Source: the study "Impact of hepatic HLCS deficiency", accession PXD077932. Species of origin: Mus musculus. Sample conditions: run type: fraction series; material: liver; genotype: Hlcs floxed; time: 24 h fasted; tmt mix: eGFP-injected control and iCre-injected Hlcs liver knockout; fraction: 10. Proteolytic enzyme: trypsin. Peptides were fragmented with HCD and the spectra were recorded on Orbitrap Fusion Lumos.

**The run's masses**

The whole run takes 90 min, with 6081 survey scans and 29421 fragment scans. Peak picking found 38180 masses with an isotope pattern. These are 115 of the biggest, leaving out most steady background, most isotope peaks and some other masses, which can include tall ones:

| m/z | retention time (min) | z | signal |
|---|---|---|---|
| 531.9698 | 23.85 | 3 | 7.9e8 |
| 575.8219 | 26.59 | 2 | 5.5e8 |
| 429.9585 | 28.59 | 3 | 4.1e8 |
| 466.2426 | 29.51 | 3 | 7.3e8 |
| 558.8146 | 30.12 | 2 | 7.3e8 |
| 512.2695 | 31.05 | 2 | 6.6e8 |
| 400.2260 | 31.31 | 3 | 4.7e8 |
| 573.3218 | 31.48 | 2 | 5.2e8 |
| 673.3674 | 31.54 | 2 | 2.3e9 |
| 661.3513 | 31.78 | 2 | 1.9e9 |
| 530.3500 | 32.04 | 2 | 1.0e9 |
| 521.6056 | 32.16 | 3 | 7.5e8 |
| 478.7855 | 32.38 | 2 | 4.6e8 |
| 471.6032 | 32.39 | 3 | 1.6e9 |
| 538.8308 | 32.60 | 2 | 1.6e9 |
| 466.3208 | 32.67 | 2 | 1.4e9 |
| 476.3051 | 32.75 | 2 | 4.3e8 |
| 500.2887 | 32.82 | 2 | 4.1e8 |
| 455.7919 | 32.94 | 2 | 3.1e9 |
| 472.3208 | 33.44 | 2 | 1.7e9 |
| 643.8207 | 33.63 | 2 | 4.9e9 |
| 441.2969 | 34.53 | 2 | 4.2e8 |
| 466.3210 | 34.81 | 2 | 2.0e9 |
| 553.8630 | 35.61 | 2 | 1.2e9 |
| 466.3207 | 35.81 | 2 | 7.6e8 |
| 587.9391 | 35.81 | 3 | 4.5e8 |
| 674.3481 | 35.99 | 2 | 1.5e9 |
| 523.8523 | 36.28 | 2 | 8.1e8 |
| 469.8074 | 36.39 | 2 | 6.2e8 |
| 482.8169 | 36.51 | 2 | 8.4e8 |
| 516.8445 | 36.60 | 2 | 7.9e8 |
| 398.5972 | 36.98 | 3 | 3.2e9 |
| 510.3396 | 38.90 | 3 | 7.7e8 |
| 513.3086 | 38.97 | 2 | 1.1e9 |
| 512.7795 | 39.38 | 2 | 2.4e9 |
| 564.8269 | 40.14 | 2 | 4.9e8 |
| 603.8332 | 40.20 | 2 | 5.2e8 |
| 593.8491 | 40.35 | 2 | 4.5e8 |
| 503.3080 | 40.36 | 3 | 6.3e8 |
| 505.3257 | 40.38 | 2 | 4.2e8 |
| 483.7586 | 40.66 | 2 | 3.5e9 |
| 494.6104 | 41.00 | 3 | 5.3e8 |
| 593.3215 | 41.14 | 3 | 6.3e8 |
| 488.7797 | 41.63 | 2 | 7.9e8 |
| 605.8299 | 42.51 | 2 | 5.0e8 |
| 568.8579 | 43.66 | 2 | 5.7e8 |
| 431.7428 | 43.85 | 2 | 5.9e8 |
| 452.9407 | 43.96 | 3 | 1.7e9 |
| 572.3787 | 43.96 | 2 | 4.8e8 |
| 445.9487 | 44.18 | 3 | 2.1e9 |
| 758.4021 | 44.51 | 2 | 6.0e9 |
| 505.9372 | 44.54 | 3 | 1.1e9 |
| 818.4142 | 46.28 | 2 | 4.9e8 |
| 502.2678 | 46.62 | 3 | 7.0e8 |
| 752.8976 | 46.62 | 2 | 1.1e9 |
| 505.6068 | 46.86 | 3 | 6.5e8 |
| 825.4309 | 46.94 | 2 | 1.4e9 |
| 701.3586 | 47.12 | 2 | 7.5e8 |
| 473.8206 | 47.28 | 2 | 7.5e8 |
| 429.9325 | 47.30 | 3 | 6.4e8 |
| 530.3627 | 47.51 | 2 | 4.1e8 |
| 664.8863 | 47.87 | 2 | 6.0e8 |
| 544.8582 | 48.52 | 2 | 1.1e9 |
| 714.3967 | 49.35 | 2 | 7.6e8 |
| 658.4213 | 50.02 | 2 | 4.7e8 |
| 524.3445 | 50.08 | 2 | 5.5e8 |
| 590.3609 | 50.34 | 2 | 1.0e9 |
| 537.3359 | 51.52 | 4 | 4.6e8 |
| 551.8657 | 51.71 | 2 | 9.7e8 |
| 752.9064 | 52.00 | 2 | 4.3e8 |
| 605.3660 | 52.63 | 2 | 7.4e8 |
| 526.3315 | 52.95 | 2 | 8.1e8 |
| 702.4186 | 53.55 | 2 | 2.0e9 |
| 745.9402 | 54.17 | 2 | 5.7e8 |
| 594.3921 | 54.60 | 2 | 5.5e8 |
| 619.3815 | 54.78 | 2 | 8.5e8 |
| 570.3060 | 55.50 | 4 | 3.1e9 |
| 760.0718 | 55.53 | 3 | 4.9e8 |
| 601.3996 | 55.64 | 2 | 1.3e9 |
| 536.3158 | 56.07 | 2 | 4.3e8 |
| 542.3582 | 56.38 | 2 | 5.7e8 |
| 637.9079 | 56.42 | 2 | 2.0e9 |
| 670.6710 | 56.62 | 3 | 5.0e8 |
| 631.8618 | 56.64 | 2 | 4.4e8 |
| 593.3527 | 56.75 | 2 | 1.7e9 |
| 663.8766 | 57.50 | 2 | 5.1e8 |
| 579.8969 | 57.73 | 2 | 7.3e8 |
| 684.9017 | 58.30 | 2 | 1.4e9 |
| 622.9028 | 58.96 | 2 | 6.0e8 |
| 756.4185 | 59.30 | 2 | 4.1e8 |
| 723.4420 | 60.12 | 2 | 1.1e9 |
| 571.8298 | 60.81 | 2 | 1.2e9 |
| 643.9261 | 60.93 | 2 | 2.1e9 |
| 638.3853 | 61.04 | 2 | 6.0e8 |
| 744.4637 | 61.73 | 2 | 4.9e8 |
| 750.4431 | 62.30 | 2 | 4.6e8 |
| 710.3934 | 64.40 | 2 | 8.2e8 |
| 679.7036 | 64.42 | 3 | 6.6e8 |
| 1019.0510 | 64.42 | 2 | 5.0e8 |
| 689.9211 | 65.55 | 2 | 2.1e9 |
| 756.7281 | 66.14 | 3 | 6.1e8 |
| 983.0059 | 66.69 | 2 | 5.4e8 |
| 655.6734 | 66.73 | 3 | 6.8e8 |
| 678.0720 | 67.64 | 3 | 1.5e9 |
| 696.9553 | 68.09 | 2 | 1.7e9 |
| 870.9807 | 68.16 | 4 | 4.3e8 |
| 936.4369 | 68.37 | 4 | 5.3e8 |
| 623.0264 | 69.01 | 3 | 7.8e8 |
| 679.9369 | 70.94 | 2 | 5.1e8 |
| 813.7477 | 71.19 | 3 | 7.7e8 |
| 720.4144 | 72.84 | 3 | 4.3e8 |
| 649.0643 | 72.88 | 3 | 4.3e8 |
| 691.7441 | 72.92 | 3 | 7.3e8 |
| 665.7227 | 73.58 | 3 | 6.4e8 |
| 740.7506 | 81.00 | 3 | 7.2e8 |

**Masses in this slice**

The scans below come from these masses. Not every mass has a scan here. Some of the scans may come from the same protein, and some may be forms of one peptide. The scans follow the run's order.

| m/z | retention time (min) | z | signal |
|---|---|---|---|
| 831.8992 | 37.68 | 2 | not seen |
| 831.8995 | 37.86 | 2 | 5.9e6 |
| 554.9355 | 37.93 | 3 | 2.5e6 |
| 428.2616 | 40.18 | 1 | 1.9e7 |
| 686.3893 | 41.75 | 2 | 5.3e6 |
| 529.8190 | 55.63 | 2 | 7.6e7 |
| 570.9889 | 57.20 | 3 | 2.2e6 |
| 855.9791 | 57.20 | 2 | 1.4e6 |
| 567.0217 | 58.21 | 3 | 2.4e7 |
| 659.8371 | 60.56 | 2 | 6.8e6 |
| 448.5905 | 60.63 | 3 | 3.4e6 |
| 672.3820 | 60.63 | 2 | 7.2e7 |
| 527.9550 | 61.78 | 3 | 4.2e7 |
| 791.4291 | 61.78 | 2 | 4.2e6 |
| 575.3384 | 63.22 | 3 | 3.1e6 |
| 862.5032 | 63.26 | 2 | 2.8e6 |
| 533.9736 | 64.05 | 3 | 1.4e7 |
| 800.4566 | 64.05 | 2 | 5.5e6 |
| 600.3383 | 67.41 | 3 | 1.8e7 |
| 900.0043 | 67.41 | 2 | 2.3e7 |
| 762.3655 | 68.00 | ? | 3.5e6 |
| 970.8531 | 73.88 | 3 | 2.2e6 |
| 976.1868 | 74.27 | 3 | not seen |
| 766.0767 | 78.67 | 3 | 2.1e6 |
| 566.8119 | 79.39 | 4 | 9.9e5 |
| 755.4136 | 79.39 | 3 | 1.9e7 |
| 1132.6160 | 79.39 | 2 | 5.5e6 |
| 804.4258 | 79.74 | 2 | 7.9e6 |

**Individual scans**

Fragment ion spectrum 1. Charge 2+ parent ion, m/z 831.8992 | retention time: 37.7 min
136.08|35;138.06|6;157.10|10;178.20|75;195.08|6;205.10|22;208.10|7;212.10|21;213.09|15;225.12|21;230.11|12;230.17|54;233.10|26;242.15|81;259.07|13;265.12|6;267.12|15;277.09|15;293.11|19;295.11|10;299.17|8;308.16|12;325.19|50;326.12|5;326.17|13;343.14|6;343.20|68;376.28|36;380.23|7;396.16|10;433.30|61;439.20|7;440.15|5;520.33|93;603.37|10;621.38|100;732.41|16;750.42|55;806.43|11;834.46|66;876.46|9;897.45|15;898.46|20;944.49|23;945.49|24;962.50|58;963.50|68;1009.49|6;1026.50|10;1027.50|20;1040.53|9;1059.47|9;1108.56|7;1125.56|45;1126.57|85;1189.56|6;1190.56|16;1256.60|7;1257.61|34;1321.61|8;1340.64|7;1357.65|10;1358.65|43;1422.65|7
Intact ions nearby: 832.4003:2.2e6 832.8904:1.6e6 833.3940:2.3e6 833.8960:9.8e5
ID: LQTMYEM(+15.99)ETSGK(+229.16)
Match confidence: near certain
Interpreted peaks: y1 376.28, y2 433.30, y3 520.33, y4 621.38, y5 750.42, y6 897.45, y7 1026.50, y8 1189.56, b2 242.15, b3 343.20, y4-18 603.37, y5-18 732.41, y7-64 962.50, y8-64 1125.56, y9-64 1256.60, y10-64 1357.65, b2-17 225.12, b3-18 325.19, b3-17 326.17, internal TM-28 205.10, internal QT-18 212.10, internal QT 230.11, internal TM 233.10, internal EM(+15.99)-18 259.07, internal YE-28 265.12, internal MY-28 267.12, internal EM(+15.99) 277.09, internal YE 293.11, internal MY 295.11, internal TMY 396.16, internal YEM(+15.99) 440.15, Y immonium 136.08, intact tag 230.17, y7-64 isotope 963.50

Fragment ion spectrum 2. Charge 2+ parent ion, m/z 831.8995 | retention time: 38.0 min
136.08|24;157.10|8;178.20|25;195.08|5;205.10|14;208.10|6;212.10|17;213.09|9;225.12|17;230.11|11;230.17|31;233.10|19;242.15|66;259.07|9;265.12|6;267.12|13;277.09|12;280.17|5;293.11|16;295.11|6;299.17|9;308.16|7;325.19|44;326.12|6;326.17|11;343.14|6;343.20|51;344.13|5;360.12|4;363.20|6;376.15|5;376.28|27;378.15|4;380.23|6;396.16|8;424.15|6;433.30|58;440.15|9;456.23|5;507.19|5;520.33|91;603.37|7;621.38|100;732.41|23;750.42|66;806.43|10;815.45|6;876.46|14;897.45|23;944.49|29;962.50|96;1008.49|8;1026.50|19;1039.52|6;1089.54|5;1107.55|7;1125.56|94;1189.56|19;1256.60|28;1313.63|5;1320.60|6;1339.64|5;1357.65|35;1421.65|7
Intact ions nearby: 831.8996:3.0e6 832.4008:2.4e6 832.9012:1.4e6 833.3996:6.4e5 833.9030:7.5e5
Same precursor as scan 1 and at about the same time. The peaks in common include scan 1's y1, y2, y3, y4, y5, y6, y7 and y8.
ID: LQTMYEM(+15.99)ETSGK(+229.16)
Match confidence: near certain
Interpreted peaks: y1 376.28, y2 433.30, y3 520.33, y4 621.38, y5 750.42, y6 897.45, y7 1026.50, y8 1189.56, y9 1320.60, y10 1421.65, b2 242.15, b3 343.20, y4-18 603.37, y5-18 732.41, y7-64 962.50, y7-18 1008.49, y8-64 1125.56, y9-64 1256.60, y10-64 1357.65, b2-17 225.12, b3-18 325.19, b3-17 326.17, b4-18 456.23, internal TM-28 205.10, internal QT-18 212.10, internal QT 230.11, internal TM 233.10, internal EM(+15.99)-18 259.07, internal YE-28 265.12, internal MY-28 267.12, internal EM(+15.99) 277.09, internal YE 293.11, internal MY 295.11, internal TMY-18 378.15, internal TMY 396.16, internal MYE 424.15, internal YEM(+15.99) 440.15, Y immonium 136.08, intact tag 230.17

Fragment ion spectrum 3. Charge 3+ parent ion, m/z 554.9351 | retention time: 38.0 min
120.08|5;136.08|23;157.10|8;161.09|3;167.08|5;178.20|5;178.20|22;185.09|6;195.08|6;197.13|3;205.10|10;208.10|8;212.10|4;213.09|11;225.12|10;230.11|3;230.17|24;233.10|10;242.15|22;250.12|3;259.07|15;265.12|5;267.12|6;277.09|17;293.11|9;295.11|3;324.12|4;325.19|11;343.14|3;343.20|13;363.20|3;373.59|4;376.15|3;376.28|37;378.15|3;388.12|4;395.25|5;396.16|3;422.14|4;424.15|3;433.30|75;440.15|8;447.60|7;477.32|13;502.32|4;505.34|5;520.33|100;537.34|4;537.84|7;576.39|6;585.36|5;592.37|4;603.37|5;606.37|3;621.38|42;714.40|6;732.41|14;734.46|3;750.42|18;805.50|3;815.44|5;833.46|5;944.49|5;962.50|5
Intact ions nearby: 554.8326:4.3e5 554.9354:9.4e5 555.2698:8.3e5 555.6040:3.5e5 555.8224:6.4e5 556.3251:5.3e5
Same neutral mass as scan 1, in a different charge state and at about the same time. A modification may sit on another residue here, which would move the fragments between the two sites. The peaks in common include scan 1's b2, b3, y1, y2, y3, y4 and y5.
ID: LQTM(+15.99)YEMETSGK(+229.16)
Match confidence: toss-up
Could also be: LQTMYEM(+15.99)ETSGK(+229.16) - toss-up
These differ only in where the modification sits.
Interpreted peaks for the first candidate: y1 376.28, y2 433.30, y3 520.33, y4 621.38, y5 750.42, b2 242.15, b3 343.20, y3-18 502.32, y4-18 603.37, y5-18 732.41, b2-17 225.12, b3-18 325.19, internal QT-18 212.10, internal QT 230.11, internal YE-28 265.12, internal YE 293.11, internal M(+15.99)YE-18 422.14, internal YEM 424.15, internal M(+15.99)YE 440.15, Y immonium 136.08, intact tag 230.17

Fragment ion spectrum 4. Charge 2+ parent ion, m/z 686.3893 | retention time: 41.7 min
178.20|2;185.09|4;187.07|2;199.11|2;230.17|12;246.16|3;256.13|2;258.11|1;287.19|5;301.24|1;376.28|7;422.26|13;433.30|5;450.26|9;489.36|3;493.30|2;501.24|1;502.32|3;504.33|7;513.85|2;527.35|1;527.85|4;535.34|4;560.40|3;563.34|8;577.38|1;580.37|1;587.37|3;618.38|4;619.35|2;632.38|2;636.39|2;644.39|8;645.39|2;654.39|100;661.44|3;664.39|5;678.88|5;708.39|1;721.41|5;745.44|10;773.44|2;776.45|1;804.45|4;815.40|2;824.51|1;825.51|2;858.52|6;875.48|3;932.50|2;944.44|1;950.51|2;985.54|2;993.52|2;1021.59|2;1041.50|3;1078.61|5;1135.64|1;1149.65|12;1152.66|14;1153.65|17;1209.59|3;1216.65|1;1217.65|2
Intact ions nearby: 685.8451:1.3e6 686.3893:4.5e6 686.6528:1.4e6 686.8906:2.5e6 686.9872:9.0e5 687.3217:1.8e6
ID: (+229.16)-GYLTGM(+15.99)AGK(+229.16)
Match confidence: near certain
Interpreted peaks: y1 376.28, y2 433.30, y3 504.33, y5 708.39, b1 287.19, b2 450.26, b3 563.34, b4 664.39, b5 721.41, y4-64 587.37, y5-64 644.39, y6-64 745.44, y7-64 858.52, y8-64 1021.59, b6-64 804.45, b7-64 875.48, b8-64 932.50, a2 422.26, a3 535.34, a4 636.39, prec-64^2 654.39, intact tag 230.17

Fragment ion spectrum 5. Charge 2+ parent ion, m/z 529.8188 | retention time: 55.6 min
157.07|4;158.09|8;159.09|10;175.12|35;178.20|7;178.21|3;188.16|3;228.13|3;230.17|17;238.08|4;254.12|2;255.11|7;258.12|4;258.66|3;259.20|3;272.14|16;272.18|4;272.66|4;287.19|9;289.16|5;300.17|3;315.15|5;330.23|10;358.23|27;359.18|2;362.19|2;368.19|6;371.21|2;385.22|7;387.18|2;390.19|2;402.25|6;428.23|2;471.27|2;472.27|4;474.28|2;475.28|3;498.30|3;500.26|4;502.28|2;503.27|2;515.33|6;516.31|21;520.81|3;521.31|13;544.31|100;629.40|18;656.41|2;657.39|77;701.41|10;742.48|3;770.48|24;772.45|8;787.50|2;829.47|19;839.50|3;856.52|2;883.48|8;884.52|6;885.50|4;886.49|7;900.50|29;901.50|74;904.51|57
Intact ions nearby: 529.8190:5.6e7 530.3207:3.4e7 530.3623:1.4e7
ID: (+229.16)-GAWILNR
Match confidence: near certain
Interpreted peaks: y1 175.12, y2 289.16, y3 402.25, y4 515.33, y5 701.41, y6 772.45, b1 287.19, b2 358.23, b3 544.31, b4 657.39, b5 770.48, b6 884.52, y1-17 158.09, y2-17 272.14, y3-17 385.22, y4-17 498.30, a1 259.20, a2 330.23, a3 516.31, a4 629.40, a5 742.48, a6 856.52, prec-18^2 520.81, prec-17^2 521.31, internal LN 228.13, internal AW 258.12, internal WI-28 272.18, internal WI 300.17, internal AWI 371.21, W immonium 159.09, intact tag 230.17

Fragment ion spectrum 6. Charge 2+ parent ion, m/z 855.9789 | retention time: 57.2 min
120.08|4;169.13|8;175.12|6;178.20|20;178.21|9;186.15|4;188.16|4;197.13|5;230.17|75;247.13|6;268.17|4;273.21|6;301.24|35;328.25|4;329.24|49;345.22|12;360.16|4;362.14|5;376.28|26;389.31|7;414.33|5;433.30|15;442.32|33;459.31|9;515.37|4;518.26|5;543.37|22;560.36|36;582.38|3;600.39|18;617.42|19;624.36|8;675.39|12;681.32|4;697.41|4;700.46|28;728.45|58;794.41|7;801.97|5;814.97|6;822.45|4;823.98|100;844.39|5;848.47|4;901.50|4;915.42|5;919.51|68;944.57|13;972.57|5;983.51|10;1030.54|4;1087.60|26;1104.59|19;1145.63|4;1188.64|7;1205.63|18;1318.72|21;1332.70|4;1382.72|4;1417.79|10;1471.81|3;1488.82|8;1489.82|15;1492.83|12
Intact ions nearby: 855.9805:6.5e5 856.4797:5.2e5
ID: (+229.16)-VLTGQPFDTM(+15.99)K(+229.16)
Match confidence: near certain
Interpreted peaks: y1 376.28, y3 624.36, y6 983.51, y10 1382.72, b1 329.24, b2 442.32, b3 543.37, b4 600.39, b5 728.45, b7 972.57, b8 1087.60, b9 1188.64, y2-64 459.31, y3-64 560.36, y4-64 675.39, y5-64 822.45, y6-64 919.51, y8-64 1104.59, y9-64 1205.63, y10-64 1318.72, b4-18 582.38, a1 301.24, a2 414.33, a3 515.37, a5 700.46, a7 944.57, prec-64^2 823.98, internal PFD 360.16, F immonium 120.08, intact tag 230.17

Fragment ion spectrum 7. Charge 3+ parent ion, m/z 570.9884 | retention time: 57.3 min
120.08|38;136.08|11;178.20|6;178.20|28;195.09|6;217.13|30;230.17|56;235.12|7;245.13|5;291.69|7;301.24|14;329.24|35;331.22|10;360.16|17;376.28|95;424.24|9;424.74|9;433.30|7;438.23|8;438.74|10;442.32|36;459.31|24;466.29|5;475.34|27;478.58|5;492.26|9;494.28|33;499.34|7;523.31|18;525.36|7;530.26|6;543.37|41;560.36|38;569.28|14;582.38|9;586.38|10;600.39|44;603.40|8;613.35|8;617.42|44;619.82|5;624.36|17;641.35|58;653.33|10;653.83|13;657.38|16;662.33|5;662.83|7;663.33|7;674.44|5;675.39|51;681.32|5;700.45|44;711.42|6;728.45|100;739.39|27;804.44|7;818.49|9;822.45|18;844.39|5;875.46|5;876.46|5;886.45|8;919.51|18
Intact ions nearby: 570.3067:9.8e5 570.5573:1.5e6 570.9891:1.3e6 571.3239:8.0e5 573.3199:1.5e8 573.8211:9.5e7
The same neutral mass as scan 6, in a different charge state and at about the same time. Shared peaks include that scan's b1, b2, b3, b4, b5, y1 and y3.
ID: (+229.16)-VLTGQPFDTM(+15.99)K(+229.16)
Match confidence: near certain
Interpreted peaks: y1 376.28, y2 523.31, y3 624.36, y4 739.39, y5 886.45, y6^2 492.26, b1 329.24, b2 442.32, b3 543.37, b4 600.39, b5 728.45, y2-64 459.31, y3-64 560.36, y4-64 675.39, y5-64 822.45, y6-64 919.51, b3-18 525.36, b4-18 582.38, b5-17 711.42, a1 301.24, a5 700.45, internal PF-28 217.13, internal PF 245.13, internal PFD 360.16, F immonium 120.08, intact tag 230.17

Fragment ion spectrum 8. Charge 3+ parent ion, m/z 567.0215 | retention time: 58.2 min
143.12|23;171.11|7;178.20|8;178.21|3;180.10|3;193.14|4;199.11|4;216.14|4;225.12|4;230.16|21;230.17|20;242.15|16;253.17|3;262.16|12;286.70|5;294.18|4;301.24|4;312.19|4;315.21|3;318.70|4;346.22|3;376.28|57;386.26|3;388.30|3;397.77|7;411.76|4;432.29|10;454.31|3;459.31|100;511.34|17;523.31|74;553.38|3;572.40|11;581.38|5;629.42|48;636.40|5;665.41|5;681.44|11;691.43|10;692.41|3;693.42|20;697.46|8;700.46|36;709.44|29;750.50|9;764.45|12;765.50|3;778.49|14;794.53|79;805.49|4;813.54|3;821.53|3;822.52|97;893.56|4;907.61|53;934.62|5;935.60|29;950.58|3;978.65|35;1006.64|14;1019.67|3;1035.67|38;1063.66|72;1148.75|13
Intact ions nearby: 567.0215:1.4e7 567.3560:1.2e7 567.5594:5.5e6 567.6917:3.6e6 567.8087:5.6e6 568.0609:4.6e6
ID: LQLRPTLIAGIM(+15.99)K(+229.16)
Match confidence: near certain
Interpreted peaks: y1 376.28, y2 523.31, y2^2 262.16, y3 636.40, y3^2 318.70, y4 693.42, y5 764.45, b2 242.15, b4 511.34, b6 709.44, b7 822.52, b7^2 411.76, b8 935.60, b9 1006.64, b10 1063.66, y2-64 459.31, y2-64^2 230.16, y3-64 572.40, y3-64^2 286.70, y4-64 629.42, y5-64 700.46, y6-64 813.54, b2-17 225.12, b6-18 691.43, b6-17 692.41, b6-18^2 346.22, b7-17 805.49, a6 681.44, a7 794.53, a8 907.61, a9 978.65, a10 1035.67, internal GI-28 143.12, internal GI 171.11, internal PT 199.11, internal PTL-18 294.18, internal PTL 312.19, intact tag 230.17

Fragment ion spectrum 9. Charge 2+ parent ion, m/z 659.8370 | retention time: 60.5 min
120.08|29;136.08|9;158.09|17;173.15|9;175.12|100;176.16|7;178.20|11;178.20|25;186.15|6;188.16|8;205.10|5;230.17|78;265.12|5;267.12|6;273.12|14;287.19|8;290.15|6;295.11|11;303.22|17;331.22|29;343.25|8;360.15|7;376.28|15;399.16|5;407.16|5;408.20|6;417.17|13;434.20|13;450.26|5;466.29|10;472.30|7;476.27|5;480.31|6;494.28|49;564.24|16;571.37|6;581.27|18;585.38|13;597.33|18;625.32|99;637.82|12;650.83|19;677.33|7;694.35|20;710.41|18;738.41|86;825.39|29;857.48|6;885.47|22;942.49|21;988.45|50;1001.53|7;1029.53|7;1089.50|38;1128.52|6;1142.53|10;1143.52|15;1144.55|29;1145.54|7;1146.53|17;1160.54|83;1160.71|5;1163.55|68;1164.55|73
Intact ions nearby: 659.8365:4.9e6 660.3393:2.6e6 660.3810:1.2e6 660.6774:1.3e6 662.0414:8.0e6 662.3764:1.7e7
ID: (+229.16)-TYMLFGSDR
Match confidence: near certain
Interpreted peaks: y1 175.12, y2 290.15, y4 434.20, y5 581.27, y6 694.35, y7 825.39, y8 988.45, b1 331.22, b2 494.28, b3 625.32, b4 738.41, b5 885.47, b6 942.49, b7 1029.53, b8 1144.55, y1-17 158.09, y2-17 273.12, y3-17 360.15, y4-17 417.17, y5-17 564.24, y6-17 677.33, b2-18 476.27, a1 303.22, a2 466.29, a3 597.33, a4 710.41, a5 857.48, a7 1001.53, prec-18^2 650.83, internal FG 205.10, internal YM-28 267.12, internal YM 295.11, internal FGSD 407.16, internal YML 408.20, F immonium 120.08, Y immonium 136.08, intact tag 230.17

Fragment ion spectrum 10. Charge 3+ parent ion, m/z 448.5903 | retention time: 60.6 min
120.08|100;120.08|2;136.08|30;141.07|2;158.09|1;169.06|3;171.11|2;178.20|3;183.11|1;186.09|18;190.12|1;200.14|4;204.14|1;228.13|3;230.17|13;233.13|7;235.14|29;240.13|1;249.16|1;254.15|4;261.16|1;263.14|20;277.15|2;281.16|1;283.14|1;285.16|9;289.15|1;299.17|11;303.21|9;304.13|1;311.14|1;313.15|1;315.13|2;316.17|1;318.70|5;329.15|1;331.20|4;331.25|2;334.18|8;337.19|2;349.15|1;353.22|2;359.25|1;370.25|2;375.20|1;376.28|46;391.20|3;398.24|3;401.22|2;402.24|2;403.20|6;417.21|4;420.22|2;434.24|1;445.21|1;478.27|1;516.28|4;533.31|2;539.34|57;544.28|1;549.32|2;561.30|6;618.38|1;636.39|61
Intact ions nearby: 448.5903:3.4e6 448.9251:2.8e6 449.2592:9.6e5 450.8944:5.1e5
ID: YVANLFPYK(+229.16)
Match confidence: near certain
Interpreted peaks: y1 376.28, y2 539.34, y3 636.39, y3^2 318.70, b2 263.14, b3 334.18, b5 561.30, y1-17 359.25, y3-18 618.38, b3-18 316.17, b5-17 544.28, a2 235.14, a5 533.31, internal AN-28 158.09, internal VA 171.11, internal AN 186.09, internal NL-28 200.14, internal NL 228.13, internal LF 261.16, internal VAN 285.16, internal ANL 299.17, internal NLF 375.20, internal VANL 398.24, F immonium 120.08, Y immonium 136.08, intact tag 230.17

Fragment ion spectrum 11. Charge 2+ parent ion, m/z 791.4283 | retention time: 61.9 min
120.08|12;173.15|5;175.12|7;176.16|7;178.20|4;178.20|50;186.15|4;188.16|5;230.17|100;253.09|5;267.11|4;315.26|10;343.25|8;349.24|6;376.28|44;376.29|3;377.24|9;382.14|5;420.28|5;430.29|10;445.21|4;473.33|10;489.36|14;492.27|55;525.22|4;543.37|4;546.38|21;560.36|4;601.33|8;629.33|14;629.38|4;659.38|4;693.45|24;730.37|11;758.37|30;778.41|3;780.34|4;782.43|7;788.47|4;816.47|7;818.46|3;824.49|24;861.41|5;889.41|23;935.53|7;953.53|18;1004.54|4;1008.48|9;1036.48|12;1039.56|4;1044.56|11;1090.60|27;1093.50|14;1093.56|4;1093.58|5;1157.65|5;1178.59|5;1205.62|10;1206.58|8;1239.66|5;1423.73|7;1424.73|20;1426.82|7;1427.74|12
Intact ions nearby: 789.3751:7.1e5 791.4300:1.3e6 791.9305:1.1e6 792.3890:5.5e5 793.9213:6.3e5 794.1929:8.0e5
ID: (+229.16)-FDHEMFGLK(+229.16)
Match confidence: near certain
Interpreted peaks: y1 376.28, y2 489.36, y3 546.38, y4 693.45, y5 824.49, y6 953.53, y7 1090.60, y8 1205.62, b1 377.24, b2 492.27, b3 629.33, b4 758.37, b5 889.41, b5^2 445.21, b6 1036.48, b7 1093.50, b8 1206.58, y6-18 935.53, a1 349.24, a3 601.33, a4 730.37, a5 861.41, a6 1008.48, a8 1178.59, prec-18^2 782.43, internal DH 253.09, internal HE 267.11, internal DHE 382.14, F immonium 120.08, intact tag 230.17

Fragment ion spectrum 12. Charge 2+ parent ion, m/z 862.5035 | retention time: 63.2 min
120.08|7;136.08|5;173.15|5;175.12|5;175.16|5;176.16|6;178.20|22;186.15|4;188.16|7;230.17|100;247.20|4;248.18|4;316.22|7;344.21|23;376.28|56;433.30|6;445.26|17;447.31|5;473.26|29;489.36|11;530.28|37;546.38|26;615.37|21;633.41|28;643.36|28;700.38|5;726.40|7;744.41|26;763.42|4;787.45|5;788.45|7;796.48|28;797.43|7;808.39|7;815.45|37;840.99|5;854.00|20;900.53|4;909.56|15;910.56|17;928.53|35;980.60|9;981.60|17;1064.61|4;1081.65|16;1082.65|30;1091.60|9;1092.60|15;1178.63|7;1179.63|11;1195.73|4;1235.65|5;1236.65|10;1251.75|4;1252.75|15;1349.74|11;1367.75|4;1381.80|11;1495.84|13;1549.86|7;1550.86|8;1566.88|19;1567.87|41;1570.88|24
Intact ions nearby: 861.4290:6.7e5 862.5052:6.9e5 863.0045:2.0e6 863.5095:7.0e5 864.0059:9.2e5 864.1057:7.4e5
ID: (+229.16)-NEGITALYSGLK(+229.16)
Match confidence: near certain
Interpreted peaks: y1 376.28, y2 489.36, y3 546.38, y4 633.41, y5 796.48, y6 909.56, y7 980.60, y8 1081.65, y10 1251.75, b1 344.21, b2 473.26, b3 530.28, b4 643.36, b5 744.41, b6 815.45, b7 928.53, b8 1091.60, b9 1178.63, b10 1235.65, b5-18 726.40, b6-18 797.43, a1 316.22, a2 445.26, a4 615.37, a6 787.45, a7 900.53, Y immonium 136.08, intact tag 230.17

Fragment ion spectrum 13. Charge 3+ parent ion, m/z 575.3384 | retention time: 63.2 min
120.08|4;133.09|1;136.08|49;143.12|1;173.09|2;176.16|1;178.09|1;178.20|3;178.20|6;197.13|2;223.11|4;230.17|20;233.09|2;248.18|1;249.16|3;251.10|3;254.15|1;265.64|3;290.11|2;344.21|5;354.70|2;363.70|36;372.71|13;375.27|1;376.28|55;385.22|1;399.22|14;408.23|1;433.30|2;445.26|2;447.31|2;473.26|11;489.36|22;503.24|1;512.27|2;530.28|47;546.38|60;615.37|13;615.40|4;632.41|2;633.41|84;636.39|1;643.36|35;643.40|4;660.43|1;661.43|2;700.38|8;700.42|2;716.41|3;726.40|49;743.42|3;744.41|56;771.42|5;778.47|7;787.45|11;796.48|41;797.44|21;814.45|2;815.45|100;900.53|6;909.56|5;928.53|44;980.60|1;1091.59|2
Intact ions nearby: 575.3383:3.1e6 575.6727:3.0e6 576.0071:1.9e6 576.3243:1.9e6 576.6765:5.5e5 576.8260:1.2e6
The same neutral mass as scan 12, at another charge and at about the same time. Shared peaks include that scan's b8, y1, y2, y3, y4, y5, y6 and y7.
ID: (+229.16)-NEGITALYSGLK(+229.16)
Match confidence: near certain
Interpreted peaks: y1 376.28, y2 489.36, y3 546.38, y4 633.41, y5 796.48, y6 909.56, y7 980.60, b1 344.21, b2 473.26, b3 530.28, b4 643.36, b5 744.41, b6 815.45, b7 928.53, b8 1091.59, y4-18 615.40, y5-18 778.47, b3-18 512.27, b5-18 726.40, b6-18 797.44, a2 445.26, a4 615.37, a5 716.41, a6 787.45, a7 900.53, internal TA 173.09, internal YS-28 223.11, internal YS-18 233.09, internal YS 251.10, Y immonium 136.08, intact tag 230.17

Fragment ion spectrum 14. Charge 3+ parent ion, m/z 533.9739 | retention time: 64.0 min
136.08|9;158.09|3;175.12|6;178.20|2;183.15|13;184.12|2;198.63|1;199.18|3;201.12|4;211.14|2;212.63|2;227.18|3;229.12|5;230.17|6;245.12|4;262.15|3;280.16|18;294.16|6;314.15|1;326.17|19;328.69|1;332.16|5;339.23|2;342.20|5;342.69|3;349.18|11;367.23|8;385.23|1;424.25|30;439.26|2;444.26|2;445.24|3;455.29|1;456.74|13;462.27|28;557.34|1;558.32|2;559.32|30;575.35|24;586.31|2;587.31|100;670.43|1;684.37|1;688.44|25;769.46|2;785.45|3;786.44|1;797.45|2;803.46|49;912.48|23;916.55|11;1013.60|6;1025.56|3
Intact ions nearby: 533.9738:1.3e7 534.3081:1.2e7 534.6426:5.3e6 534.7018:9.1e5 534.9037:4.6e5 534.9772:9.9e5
ID: (+229.16)-HGYPIDLLLSSR
Match confidence: near certain
Interpreted peaks: y1 175.12, y2 262.15, y3 349.18, y4 462.27, y5 575.35, y6 688.44, y7 803.46, y8 916.55, y9 1013.60, b1 367.23, b1^2 184.12, b2 424.25, b2^2 212.63, b3 587.31, b3^2 294.16, b4 684.37, b4^2 342.69, b5 797.45, b6 912.48, b6^2 456.74, b7 1025.56, y1-17 158.09, y2-17 245.12, y3-17 332.16, y4-18 444.26, y4-17 445.24, y5-18 557.34, y5-17 558.32, y6-18 670.43, y7-18 785.45, y7-17 786.44, a1 339.23, a3 559.32, a5 769.46, internal PI-28 183.15, internal LL-28 199.18, internal LS 201.12, internal PI 211.14, internal LL 227.18, internal ID 229.12, internal PID 326.17, internal IDL 342.20, internal PIDL 439.26, internal IDLL 455.29, Y immonium 136.08, intact tag 230.17

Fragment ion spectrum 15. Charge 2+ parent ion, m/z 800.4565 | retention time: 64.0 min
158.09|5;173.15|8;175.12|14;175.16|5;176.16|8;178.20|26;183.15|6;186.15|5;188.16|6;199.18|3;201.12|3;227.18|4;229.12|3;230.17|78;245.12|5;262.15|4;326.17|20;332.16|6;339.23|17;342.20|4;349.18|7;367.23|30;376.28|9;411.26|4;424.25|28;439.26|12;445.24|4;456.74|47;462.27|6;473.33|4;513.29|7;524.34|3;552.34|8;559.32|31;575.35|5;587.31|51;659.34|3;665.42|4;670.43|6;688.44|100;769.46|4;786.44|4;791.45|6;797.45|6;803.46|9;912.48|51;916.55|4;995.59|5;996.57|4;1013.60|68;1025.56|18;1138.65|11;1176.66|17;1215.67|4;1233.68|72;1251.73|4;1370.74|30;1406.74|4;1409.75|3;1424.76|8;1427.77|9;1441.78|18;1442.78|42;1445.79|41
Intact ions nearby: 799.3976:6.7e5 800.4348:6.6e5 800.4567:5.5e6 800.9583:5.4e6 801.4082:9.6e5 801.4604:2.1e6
Same neutral mass as scan 14, in a different charge state and at about the same time. Shared peaks include that scan's y2, y3, y4, y5, y6, y7, y8 and y9.
ID: (+229.16)-HGYPIDLLLSSR
Match confidence: near certain
Interpreted peaks: y1 175.12, y2 262.15, y3 349.18, y4 462.27, y5 575.35, y6 688.44, y7 803.46, y8 916.55, y9 1013.60, y10 1176.66, y11 1233.68, b1 367.23, b2 424.25, b3 587.31, b5 797.45, b6 912.48, b6^2 456.74, b7 1025.56, b7^2 513.29, b8 1138.65, b9 1251.73, y1-17 158.09, y2-17 245.12, y3-17 332.16, y4-17 445.24, y6-18 670.43, y7-17 786.44, y9-18 995.59, y9-17 996.57, y11-18 1215.67, a1 339.23, a3 559.32, a5 769.46, prec-18^2 791.45, internal LL-28 199.18, internal LS 201.12, internal LL 227.18, internal ID 229.12, internal PID 326.17, internal IDL 342.20, internal PIDL 439.26, internal PIDLL 552.34, internal PIDLLL 665.42, intact tag 230.17

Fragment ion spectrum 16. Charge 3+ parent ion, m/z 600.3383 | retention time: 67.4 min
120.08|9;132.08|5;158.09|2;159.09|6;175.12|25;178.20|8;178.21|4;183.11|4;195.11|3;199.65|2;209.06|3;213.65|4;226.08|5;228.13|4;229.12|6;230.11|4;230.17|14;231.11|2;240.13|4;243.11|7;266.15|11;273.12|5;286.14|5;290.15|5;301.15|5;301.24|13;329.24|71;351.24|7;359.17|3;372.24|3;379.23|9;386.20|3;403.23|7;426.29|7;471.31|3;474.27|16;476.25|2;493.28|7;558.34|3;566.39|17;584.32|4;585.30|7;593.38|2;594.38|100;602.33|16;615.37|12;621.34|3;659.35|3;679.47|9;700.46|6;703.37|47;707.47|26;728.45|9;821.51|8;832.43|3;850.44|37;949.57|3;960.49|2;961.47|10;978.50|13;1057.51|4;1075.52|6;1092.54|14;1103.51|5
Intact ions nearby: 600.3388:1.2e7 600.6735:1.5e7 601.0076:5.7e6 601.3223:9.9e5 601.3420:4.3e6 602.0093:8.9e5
ID: (+229.16)-VPPAINQFTQALDR
Match confidence: near certain
Interpreted peaks: y1 175.12, y2 290.15, y3 403.23, y4 474.27, y5 602.33, y6 703.37, y7 850.44, y8 978.50, y9 1092.54, b1 329.24, b2 426.29, b4 594.38, b5 707.47, b6 821.51, b7 949.57, y1-17 158.09, y2-17 273.12, y3-17 386.20, y5-18 584.32, y5-17 585.30, y7-18 832.43, y8-18 960.49, y8-17 961.47, y9-17 1075.52, a1 301.24, a4 566.39, a5 679.47, internal PP 195.11, internal IN 228.13, internal LD 229.12, internal TQ 230.11, internal NQ 243.11, internal PPA 266.15, internal TQA 301.15, internal PPAI 379.23, internal PPAIN 493.28, internal PPAINQ 621.34, F immonium 120.08, intact tag 230.17

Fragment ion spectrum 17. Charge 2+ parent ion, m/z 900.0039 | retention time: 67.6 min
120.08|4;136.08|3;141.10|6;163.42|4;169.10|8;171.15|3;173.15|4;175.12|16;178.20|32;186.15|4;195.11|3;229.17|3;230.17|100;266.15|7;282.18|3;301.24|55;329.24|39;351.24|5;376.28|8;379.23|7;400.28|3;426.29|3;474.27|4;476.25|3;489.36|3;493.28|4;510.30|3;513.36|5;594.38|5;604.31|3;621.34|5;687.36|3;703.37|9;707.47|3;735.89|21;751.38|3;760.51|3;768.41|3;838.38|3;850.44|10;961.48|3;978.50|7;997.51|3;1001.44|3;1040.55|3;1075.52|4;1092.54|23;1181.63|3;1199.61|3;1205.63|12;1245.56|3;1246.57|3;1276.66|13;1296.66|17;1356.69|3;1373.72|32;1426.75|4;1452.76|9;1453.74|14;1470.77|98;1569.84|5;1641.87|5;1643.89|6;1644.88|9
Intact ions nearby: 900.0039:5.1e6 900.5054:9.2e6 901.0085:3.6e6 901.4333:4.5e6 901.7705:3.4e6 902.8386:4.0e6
Same neutral mass as scan 16, at another charge and at about the same time. Recurring here: scan 16's b4, b5, y1, y4, y6, y7, y8 and y9.
ID: (+229.16)-VPPAINQFTQALDR
Match confidence: near certain
Interpreted peaks: y1 175.12, y4 474.27, y6 703.37, y7 850.44, y8 978.50, y9 1092.54, y10 1205.63, y11 1276.66, y12 1373.72, y12^2 687.36, y13 1470.77, y13^2 735.89, b1 329.24, b2 426.29, b4 594.38, b5 707.47, y8-17 961.48, y9-17 1075.52, y12-17 1356.69, y13-18 1452.76, y13-17 1453.74, a1 301.24, internal PA-28 141.10, internal PA 169.10, internal PP 195.11, internal PPA 266.15, internal PAI 282.18, internal PPAI 379.23, internal PPAIN 493.28, internal PPAINQ 621.34, F immonium 120.08, intact tag 230.17

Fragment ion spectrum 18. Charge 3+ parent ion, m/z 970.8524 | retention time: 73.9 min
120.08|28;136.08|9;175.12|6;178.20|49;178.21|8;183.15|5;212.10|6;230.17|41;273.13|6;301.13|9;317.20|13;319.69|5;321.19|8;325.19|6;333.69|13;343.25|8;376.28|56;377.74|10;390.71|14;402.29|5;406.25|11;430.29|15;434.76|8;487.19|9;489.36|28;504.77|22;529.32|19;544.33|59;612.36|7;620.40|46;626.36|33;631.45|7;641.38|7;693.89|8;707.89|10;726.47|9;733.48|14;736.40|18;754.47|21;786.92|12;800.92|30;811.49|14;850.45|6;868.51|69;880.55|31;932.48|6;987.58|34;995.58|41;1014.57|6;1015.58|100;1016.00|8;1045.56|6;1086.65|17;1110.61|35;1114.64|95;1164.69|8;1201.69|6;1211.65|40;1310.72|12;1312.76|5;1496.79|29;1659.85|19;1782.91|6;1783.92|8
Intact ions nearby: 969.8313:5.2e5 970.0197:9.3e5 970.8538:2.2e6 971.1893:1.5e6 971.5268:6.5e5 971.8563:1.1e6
ID: (+229.16)-SINPLGGFVHYGEVTN(+0.98)DFIMLK(+229.16)
Match confidence: near certain
Interpreted peaks: y1 376.28, y2 489.36, y3 620.40, y4 733.48, y5 880.55, y6 995.58, y7 1110.61, y8 1211.65, y9 1310.72, y11 1496.79, y12 1659.85, b1 317.20, b2 430.29, b3 544.33, b4 641.38, b5 754.47, b6 811.49, b7 868.51, b8 1015.58, b9 1114.64, b10^2 626.36, b11^2 707.89, b12^2 736.40, b13^2 800.92, b14^2 850.45, b17^2 1016.00, b15-17 1783.92, a2 402.29, a5 726.47, a8 987.58, a9 1086.65, internal NP 212.10, internal HY-28 273.13, internal HY 301.13, internal INP 325.19, internal HYGE 487.19, F immonium 120.08, Y immonium 136.08, intact tag 230.17

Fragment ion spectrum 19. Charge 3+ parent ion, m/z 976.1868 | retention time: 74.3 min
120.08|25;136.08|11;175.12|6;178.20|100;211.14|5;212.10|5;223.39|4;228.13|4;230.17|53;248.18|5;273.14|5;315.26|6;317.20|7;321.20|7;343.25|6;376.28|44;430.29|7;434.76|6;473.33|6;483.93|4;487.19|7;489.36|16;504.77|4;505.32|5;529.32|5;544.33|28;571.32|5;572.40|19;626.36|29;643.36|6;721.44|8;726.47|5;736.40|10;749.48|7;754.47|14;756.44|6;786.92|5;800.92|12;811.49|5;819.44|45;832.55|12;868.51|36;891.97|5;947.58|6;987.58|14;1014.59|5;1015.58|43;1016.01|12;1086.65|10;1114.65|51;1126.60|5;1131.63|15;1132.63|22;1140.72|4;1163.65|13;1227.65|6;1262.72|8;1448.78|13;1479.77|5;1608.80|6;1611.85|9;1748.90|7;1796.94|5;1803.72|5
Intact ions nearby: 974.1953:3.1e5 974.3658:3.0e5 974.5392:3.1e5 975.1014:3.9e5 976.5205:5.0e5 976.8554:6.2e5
Relative to scan 18, the neutral mass is about 16.00 Da heavier. Shared peaks include scan 18's b8, b9, b10^2, b12^2, b13^2, b17^2, y1 and y2. Shifted by that mass: scan 18's y4 to 749.48, y7 to 1126.60, y8 to 1227.65.
ID: (+229.16)-SINPLGGFVHYGEVTN(+0.98)DFIM(+15.99)LK(+229.16)
Match confidence: very likely
Interpreted peaks: y1 376.28, y2 489.36, y4 749.48, y7 1126.60, y8 1227.65, b1 317.20, b2 430.29, b3 544.33, b5 754.47, b6 811.49, b7 868.51, b8 1015.58, b9 1114.65, b10^2 626.36, b12^2 736.40, b13^2 800.92, b17^2 1016.01, y3-64 572.40, y5-64 832.55, y6-64 947.58, y8-64 1163.65, y9-64 1262.72, y11-64 1448.78, y12-64 1611.85, y13-64 1748.90, b15-18^2 891.97, a5 726.47, a8 987.58, a9 1086.65, internal PL 211.14, internal NP 212.10, internal IN 228.13, internal HYGE 487.19, internal PLGGFV 571.32, F immonium 120.08, Y immonium 136.08, intact tag 230.17

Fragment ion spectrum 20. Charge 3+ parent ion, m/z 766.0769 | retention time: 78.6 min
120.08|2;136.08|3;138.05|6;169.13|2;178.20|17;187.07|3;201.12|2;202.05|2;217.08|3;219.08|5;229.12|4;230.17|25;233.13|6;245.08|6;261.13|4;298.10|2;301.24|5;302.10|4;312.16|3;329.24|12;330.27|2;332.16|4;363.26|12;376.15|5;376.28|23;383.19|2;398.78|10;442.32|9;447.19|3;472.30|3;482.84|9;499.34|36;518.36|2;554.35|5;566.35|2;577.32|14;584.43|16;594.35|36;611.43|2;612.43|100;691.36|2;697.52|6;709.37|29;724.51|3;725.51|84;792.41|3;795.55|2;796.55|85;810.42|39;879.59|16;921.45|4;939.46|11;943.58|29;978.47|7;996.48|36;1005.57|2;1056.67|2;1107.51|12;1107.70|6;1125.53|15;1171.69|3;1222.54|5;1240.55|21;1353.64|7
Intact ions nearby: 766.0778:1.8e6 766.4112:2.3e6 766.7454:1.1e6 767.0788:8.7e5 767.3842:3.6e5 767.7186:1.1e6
ID: (+229.16)-VLGILAM(+15.99)IDEGETDW(+31.99)K(+229.16)
Match confidence: very likely
Interpreted peaks: y1 376.28, y2 594.35, y3 709.37, y4 810.42, y5 939.46, y6 996.48, y7 1125.53, y8 1240.55, y9 1353.64, b1 329.24, b2 442.32, b3 499.34, b4 612.43, b5 725.51, b6 796.55, b7 943.58, b8 1056.67, b9 1171.69, y2-17 577.32, y3-18 691.36, y4-18 792.41, y5-18 921.45, y6-18 978.47, y7-18 1107.51, y8-18 1222.54, b7-64 879.59, b9-64 1107.70, a1 301.24, a4 584.43, a5 697.52, internal EG 187.07, internal ID-28 201.12, internal TD 217.08, internal AM(+15.99) 219.08, internal ID 229.12, internal M(+15.99)I-28 233.13, internal DE 245.08, internal M(+15.99)I 261.13, internal DEG 302.10, internal LAM(+15.99) 332.16, internal M(+15.99)ID 376.15, internal AM(+15.99)ID 447.19, intact tag 230.17

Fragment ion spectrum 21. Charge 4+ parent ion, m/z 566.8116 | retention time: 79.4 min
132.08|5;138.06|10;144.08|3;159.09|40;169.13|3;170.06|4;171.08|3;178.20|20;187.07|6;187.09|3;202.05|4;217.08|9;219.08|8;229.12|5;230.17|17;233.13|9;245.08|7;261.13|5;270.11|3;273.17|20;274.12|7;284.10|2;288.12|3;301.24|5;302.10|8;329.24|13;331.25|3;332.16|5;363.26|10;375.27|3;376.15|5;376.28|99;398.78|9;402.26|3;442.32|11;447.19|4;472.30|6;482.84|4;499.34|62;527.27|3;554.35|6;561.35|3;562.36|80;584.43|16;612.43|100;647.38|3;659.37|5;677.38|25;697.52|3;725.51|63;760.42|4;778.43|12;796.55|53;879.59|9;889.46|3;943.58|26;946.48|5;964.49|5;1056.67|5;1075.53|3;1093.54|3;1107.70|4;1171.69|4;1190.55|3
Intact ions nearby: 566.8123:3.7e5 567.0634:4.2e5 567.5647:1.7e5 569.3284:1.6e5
Compared with scan 20, this peptide measures about 31.99 Da lighter. Shared peaks include scan 20's b3, b4, b5, b6, b7, b8, b9 and y1. Moved by the same mass: that scan's y2 to 562.36, y3 to 677.38, y4 to 778.43, y6 to 964.49, y7 to 1093.54.
ID: (+229.16)-VLGILAM(+15.99)IDEGETDWK(+229.16)
Match confidence: near certain
Interpreted peaks: y1 376.28, y2 562.36, y3 677.38, y4 778.43, y6 964.49, y7 1093.54, b1 329.24, b2 442.32, b3 499.34, b4 612.43, b5 725.51, b6 796.55, b7 943.58, b8 1056.67, b9 1171.69, y2-17^2 273.17, y3-18 659.37, y4-18 760.42, y5-18 889.46, y6-18 946.48, y7-18 1075.53, y8-18 1190.55, b7-64 879.59, b9-64 1107.70, a1 301.24, a4 584.43, a5 697.52, internal EG 187.07, internal TD 217.08, internal AM(+15.99) 219.08, internal ID 229.12, internal M(+15.99)I-28 233.13, internal DE 245.08, internal M(+15.99)I 261.13, internal GET-18 270.11, internal GET 288.12, internal DEG 302.10, internal LAM(+15.99) 332.16, internal M(+15.99)ID 376.15, internal AM(+15.99)ID 447.19, W immonium 159.09, intact tag 230.17

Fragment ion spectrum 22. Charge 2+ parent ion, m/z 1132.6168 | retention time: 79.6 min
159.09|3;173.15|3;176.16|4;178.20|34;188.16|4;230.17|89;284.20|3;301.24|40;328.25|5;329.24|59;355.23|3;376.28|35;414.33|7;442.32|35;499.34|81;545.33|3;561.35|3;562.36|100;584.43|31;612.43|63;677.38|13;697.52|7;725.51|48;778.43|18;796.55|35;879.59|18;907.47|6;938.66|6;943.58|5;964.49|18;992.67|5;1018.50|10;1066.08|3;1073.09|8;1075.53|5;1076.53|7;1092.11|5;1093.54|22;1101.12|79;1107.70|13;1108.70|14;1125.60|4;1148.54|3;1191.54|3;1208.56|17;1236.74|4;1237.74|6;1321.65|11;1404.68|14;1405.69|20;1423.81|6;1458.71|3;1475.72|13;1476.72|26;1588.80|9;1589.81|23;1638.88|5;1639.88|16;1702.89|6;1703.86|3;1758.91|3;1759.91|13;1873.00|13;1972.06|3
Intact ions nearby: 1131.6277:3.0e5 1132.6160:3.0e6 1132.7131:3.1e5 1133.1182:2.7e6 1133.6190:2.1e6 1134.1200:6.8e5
Same neutral mass as scan 21, in a different charge state and at about the same time. The peaks in common include that scan's b6, b7, y1, y2, y3, y4, y6 and y7.
ID: (+229.16)-VLGILAM(+15.99)IDEGETDWK(+229.16)
Match confidence: near certain
Interpreted peaks: y1 376.28, y2 562.36, y3 677.38, y4 778.43, y5 907.47, y6 964.49, y7 1093.54, y8 1208.56, y9 1321.65, b1 329.24, b2 442.32, b3 499.34, b4 612.43, b5 725.51, b6 796.55, b7 943.58, b14 1702.89, y2-17 545.33, y7-18 1075.53, y8-17 1191.54, y10-64 1404.68, y11-64 1475.72, y12-64 1588.80, y14-64 1758.91, b7-64 879.59, b8-64 992.67, b9-64 1107.70, b10-64 1236.74, b14-64 1638.88, a1 301.24, a2 414.33, a4 584.43, a5 697.52, internal LGI 284.20, internal GILA 355.23, W immonium 159.09, intact tag 230.17, y7-18 isotope 1076.53, b9-64 isotope 1108.70, y10-64 isotope 1405.69

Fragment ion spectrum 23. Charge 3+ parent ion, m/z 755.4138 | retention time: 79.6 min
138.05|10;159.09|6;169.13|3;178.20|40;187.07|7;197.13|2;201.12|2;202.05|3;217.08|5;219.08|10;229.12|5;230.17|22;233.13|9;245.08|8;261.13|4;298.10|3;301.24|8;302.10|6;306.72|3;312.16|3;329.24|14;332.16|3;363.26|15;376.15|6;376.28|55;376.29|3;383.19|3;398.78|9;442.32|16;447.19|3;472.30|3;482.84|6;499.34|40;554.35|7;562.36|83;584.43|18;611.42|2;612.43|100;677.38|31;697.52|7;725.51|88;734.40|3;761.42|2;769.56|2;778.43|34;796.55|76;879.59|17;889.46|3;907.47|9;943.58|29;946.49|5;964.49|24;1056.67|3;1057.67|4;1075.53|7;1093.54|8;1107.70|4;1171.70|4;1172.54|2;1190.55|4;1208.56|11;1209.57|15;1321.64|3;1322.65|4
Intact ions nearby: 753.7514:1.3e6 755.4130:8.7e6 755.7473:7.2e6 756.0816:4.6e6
The same neutral mass as scan 22, at another charge and at about the same time. The peaks in common include that scan's y2, y3, y4, y5, y6, y7, y8 and y9.
ID: (+229.16)-VLGILAM(+15.99)IDEGETDWK(+229.16)
Match confidence: near certain
Interpreted peaks: y1 376.28, y2 562.36, y3 677.38, y4 778.43, y5 907.47, y6 964.49, y7 1093.54, y8 1208.56, y9 1321.64, b1 329.24, b2 442.32, b3 499.34, b4 612.43, b5 725.51, b6 796.55, b7 943.58, b8 1056.67, b9 1171.70, y5-18 889.46, y6-18 946.49, y7-18 1075.53, y8-18 1190.55, b7-64 879.59, b9-64 1107.70, a1 301.24, a4 584.43, a5 697.52, internal EG 187.07, internal ID-28 201.12, internal TD 217.08, internal AM(+15.99) 219.08, internal ID 229.12, internal M(+15.99)I-28 233.13, internal DE 245.08, internal M(+15.99)I 261.13, internal DEG 302.10, internal LAM(+15.99) 332.16, internal M(+15.99)ID 376.15, internal AM(+15.99)ID 447.19, W immonium 159.09, intact tag 230.17, b8 isotope 1057.67, y8 isotope 1209.57, y9 isotope 1322.65

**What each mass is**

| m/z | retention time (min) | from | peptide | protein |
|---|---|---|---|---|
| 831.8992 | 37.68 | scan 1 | LQTMYEM(+15.99)ETSGK(+229.16) | Slc25a15 |
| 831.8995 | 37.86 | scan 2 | LQTMYEM(+15.99)ETSGK(+229.16) | Slc25a15 |
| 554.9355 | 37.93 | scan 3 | LQTM(+15.99)YEMETSGK(+229.16) (site uncertain) | Slc25a15 |
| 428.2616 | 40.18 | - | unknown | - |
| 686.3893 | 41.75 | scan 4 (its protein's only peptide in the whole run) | (+229.16)-GYLTGM(+15.99)AGK(+229.16) | Arsa (rests on one peptide) |
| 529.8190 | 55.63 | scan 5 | (+229.16)-GAWILNR | Fmo5 |
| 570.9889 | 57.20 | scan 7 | (+229.16)-VLTGQPFDTM(+15.99)K(+229.16) | Slc25a15 |
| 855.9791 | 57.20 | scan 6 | (+229.16)-VLTGQPFDTM(+15.99)K(+229.16) | Slc25a15 |
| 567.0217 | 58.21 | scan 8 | LQLRPTLIAGIM(+15.99)K(+229.16) | Gstk1 |
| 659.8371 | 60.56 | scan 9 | (+229.16)-TYMLFGSDR | Gstk1 |
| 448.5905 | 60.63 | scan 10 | YVANLFPYK(+229.16) | Ppa1 |
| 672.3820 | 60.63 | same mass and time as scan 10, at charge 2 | YVANLFPYK(+229.16) | Ppa1 |
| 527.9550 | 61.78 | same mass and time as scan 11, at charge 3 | (+229.16)-FDHEMFGLK(+229.16) | Fmo5 |
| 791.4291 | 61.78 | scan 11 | (+229.16)-FDHEMFGLK(+229.16) | Fmo5 |
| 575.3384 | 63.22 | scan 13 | (+229.16)-NEGITALYSGLK(+229.16) | Slc25a15 |
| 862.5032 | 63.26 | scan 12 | (+229.16)-NEGITALYSGLK(+229.16) | Slc25a15 |
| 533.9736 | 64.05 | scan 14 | (+229.16)-HGYPIDLLLSSR | Fmo5 |
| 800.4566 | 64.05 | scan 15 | (+229.16)-HGYPIDLLLSSR | Fmo5 |
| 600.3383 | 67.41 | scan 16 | (+229.16)-VPPAINQFTQALDR | Rpl7a |
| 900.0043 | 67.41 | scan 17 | (+229.16)-VPPAINQFTQALDR | Rpl7a |
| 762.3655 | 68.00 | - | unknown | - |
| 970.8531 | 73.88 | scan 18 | (+229.16)-SINPLGGFVHYGEVTN(+0.98)DFIMLK(+229.16) | Rpl3 |
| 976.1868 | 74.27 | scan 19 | (+229.16)-SINPLGGFVHYGEVTN(+0.98)DFIM(+15.99)LK(+229.16) | Rpl3 |
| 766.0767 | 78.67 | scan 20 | (+229.16)-VLGILAM(+15.99)IDEGETDW(+31.99)K(+229.16) | Ppa1 |
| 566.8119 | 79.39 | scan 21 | (+229.16)-VLGILAM(+15.99)IDEGETDWK(+229.16) | Ppa1 |
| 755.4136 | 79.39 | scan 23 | (+229.16)-VLGILAM(+15.99)IDEGETDWK(+229.16) | Ppa1 |
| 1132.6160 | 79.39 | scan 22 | (+229.16)-VLGILAM(+15.99)IDEGETDWK(+229.16) | Ppa1 |
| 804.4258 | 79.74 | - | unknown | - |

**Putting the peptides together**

- Scans 1, 2, 3, 6, 7, 12 and 13: 3 peptides of Mitochondrial ornithine transporter 1 (Slc25a15, Q9WVD5). These scans cover residues 24-34, 134-145 and 259-270 of its 301 residues.
- Scans 5, 11, 14 and 15: 3 peptides of Flavin-containing monooxygenase 5 (Fmo5, P97872). These scans cover residues 218-224, 228-239 and 265-273 of its 533 residues.
- Scans 8 and 9: 2 peptides of Glutathione S-transferase kappa 1 (Gstk1, Q9DCM2). These scans cover residues 37-49 and 194-202 of its 226 residues.
- Scans 10, 20, 21, 22 and 23: 2 peptides of Inorganic pyrophosphatase (Ppa1, Q9D819). These scans cover residues 80-88 and 140-155 of its 289 residues.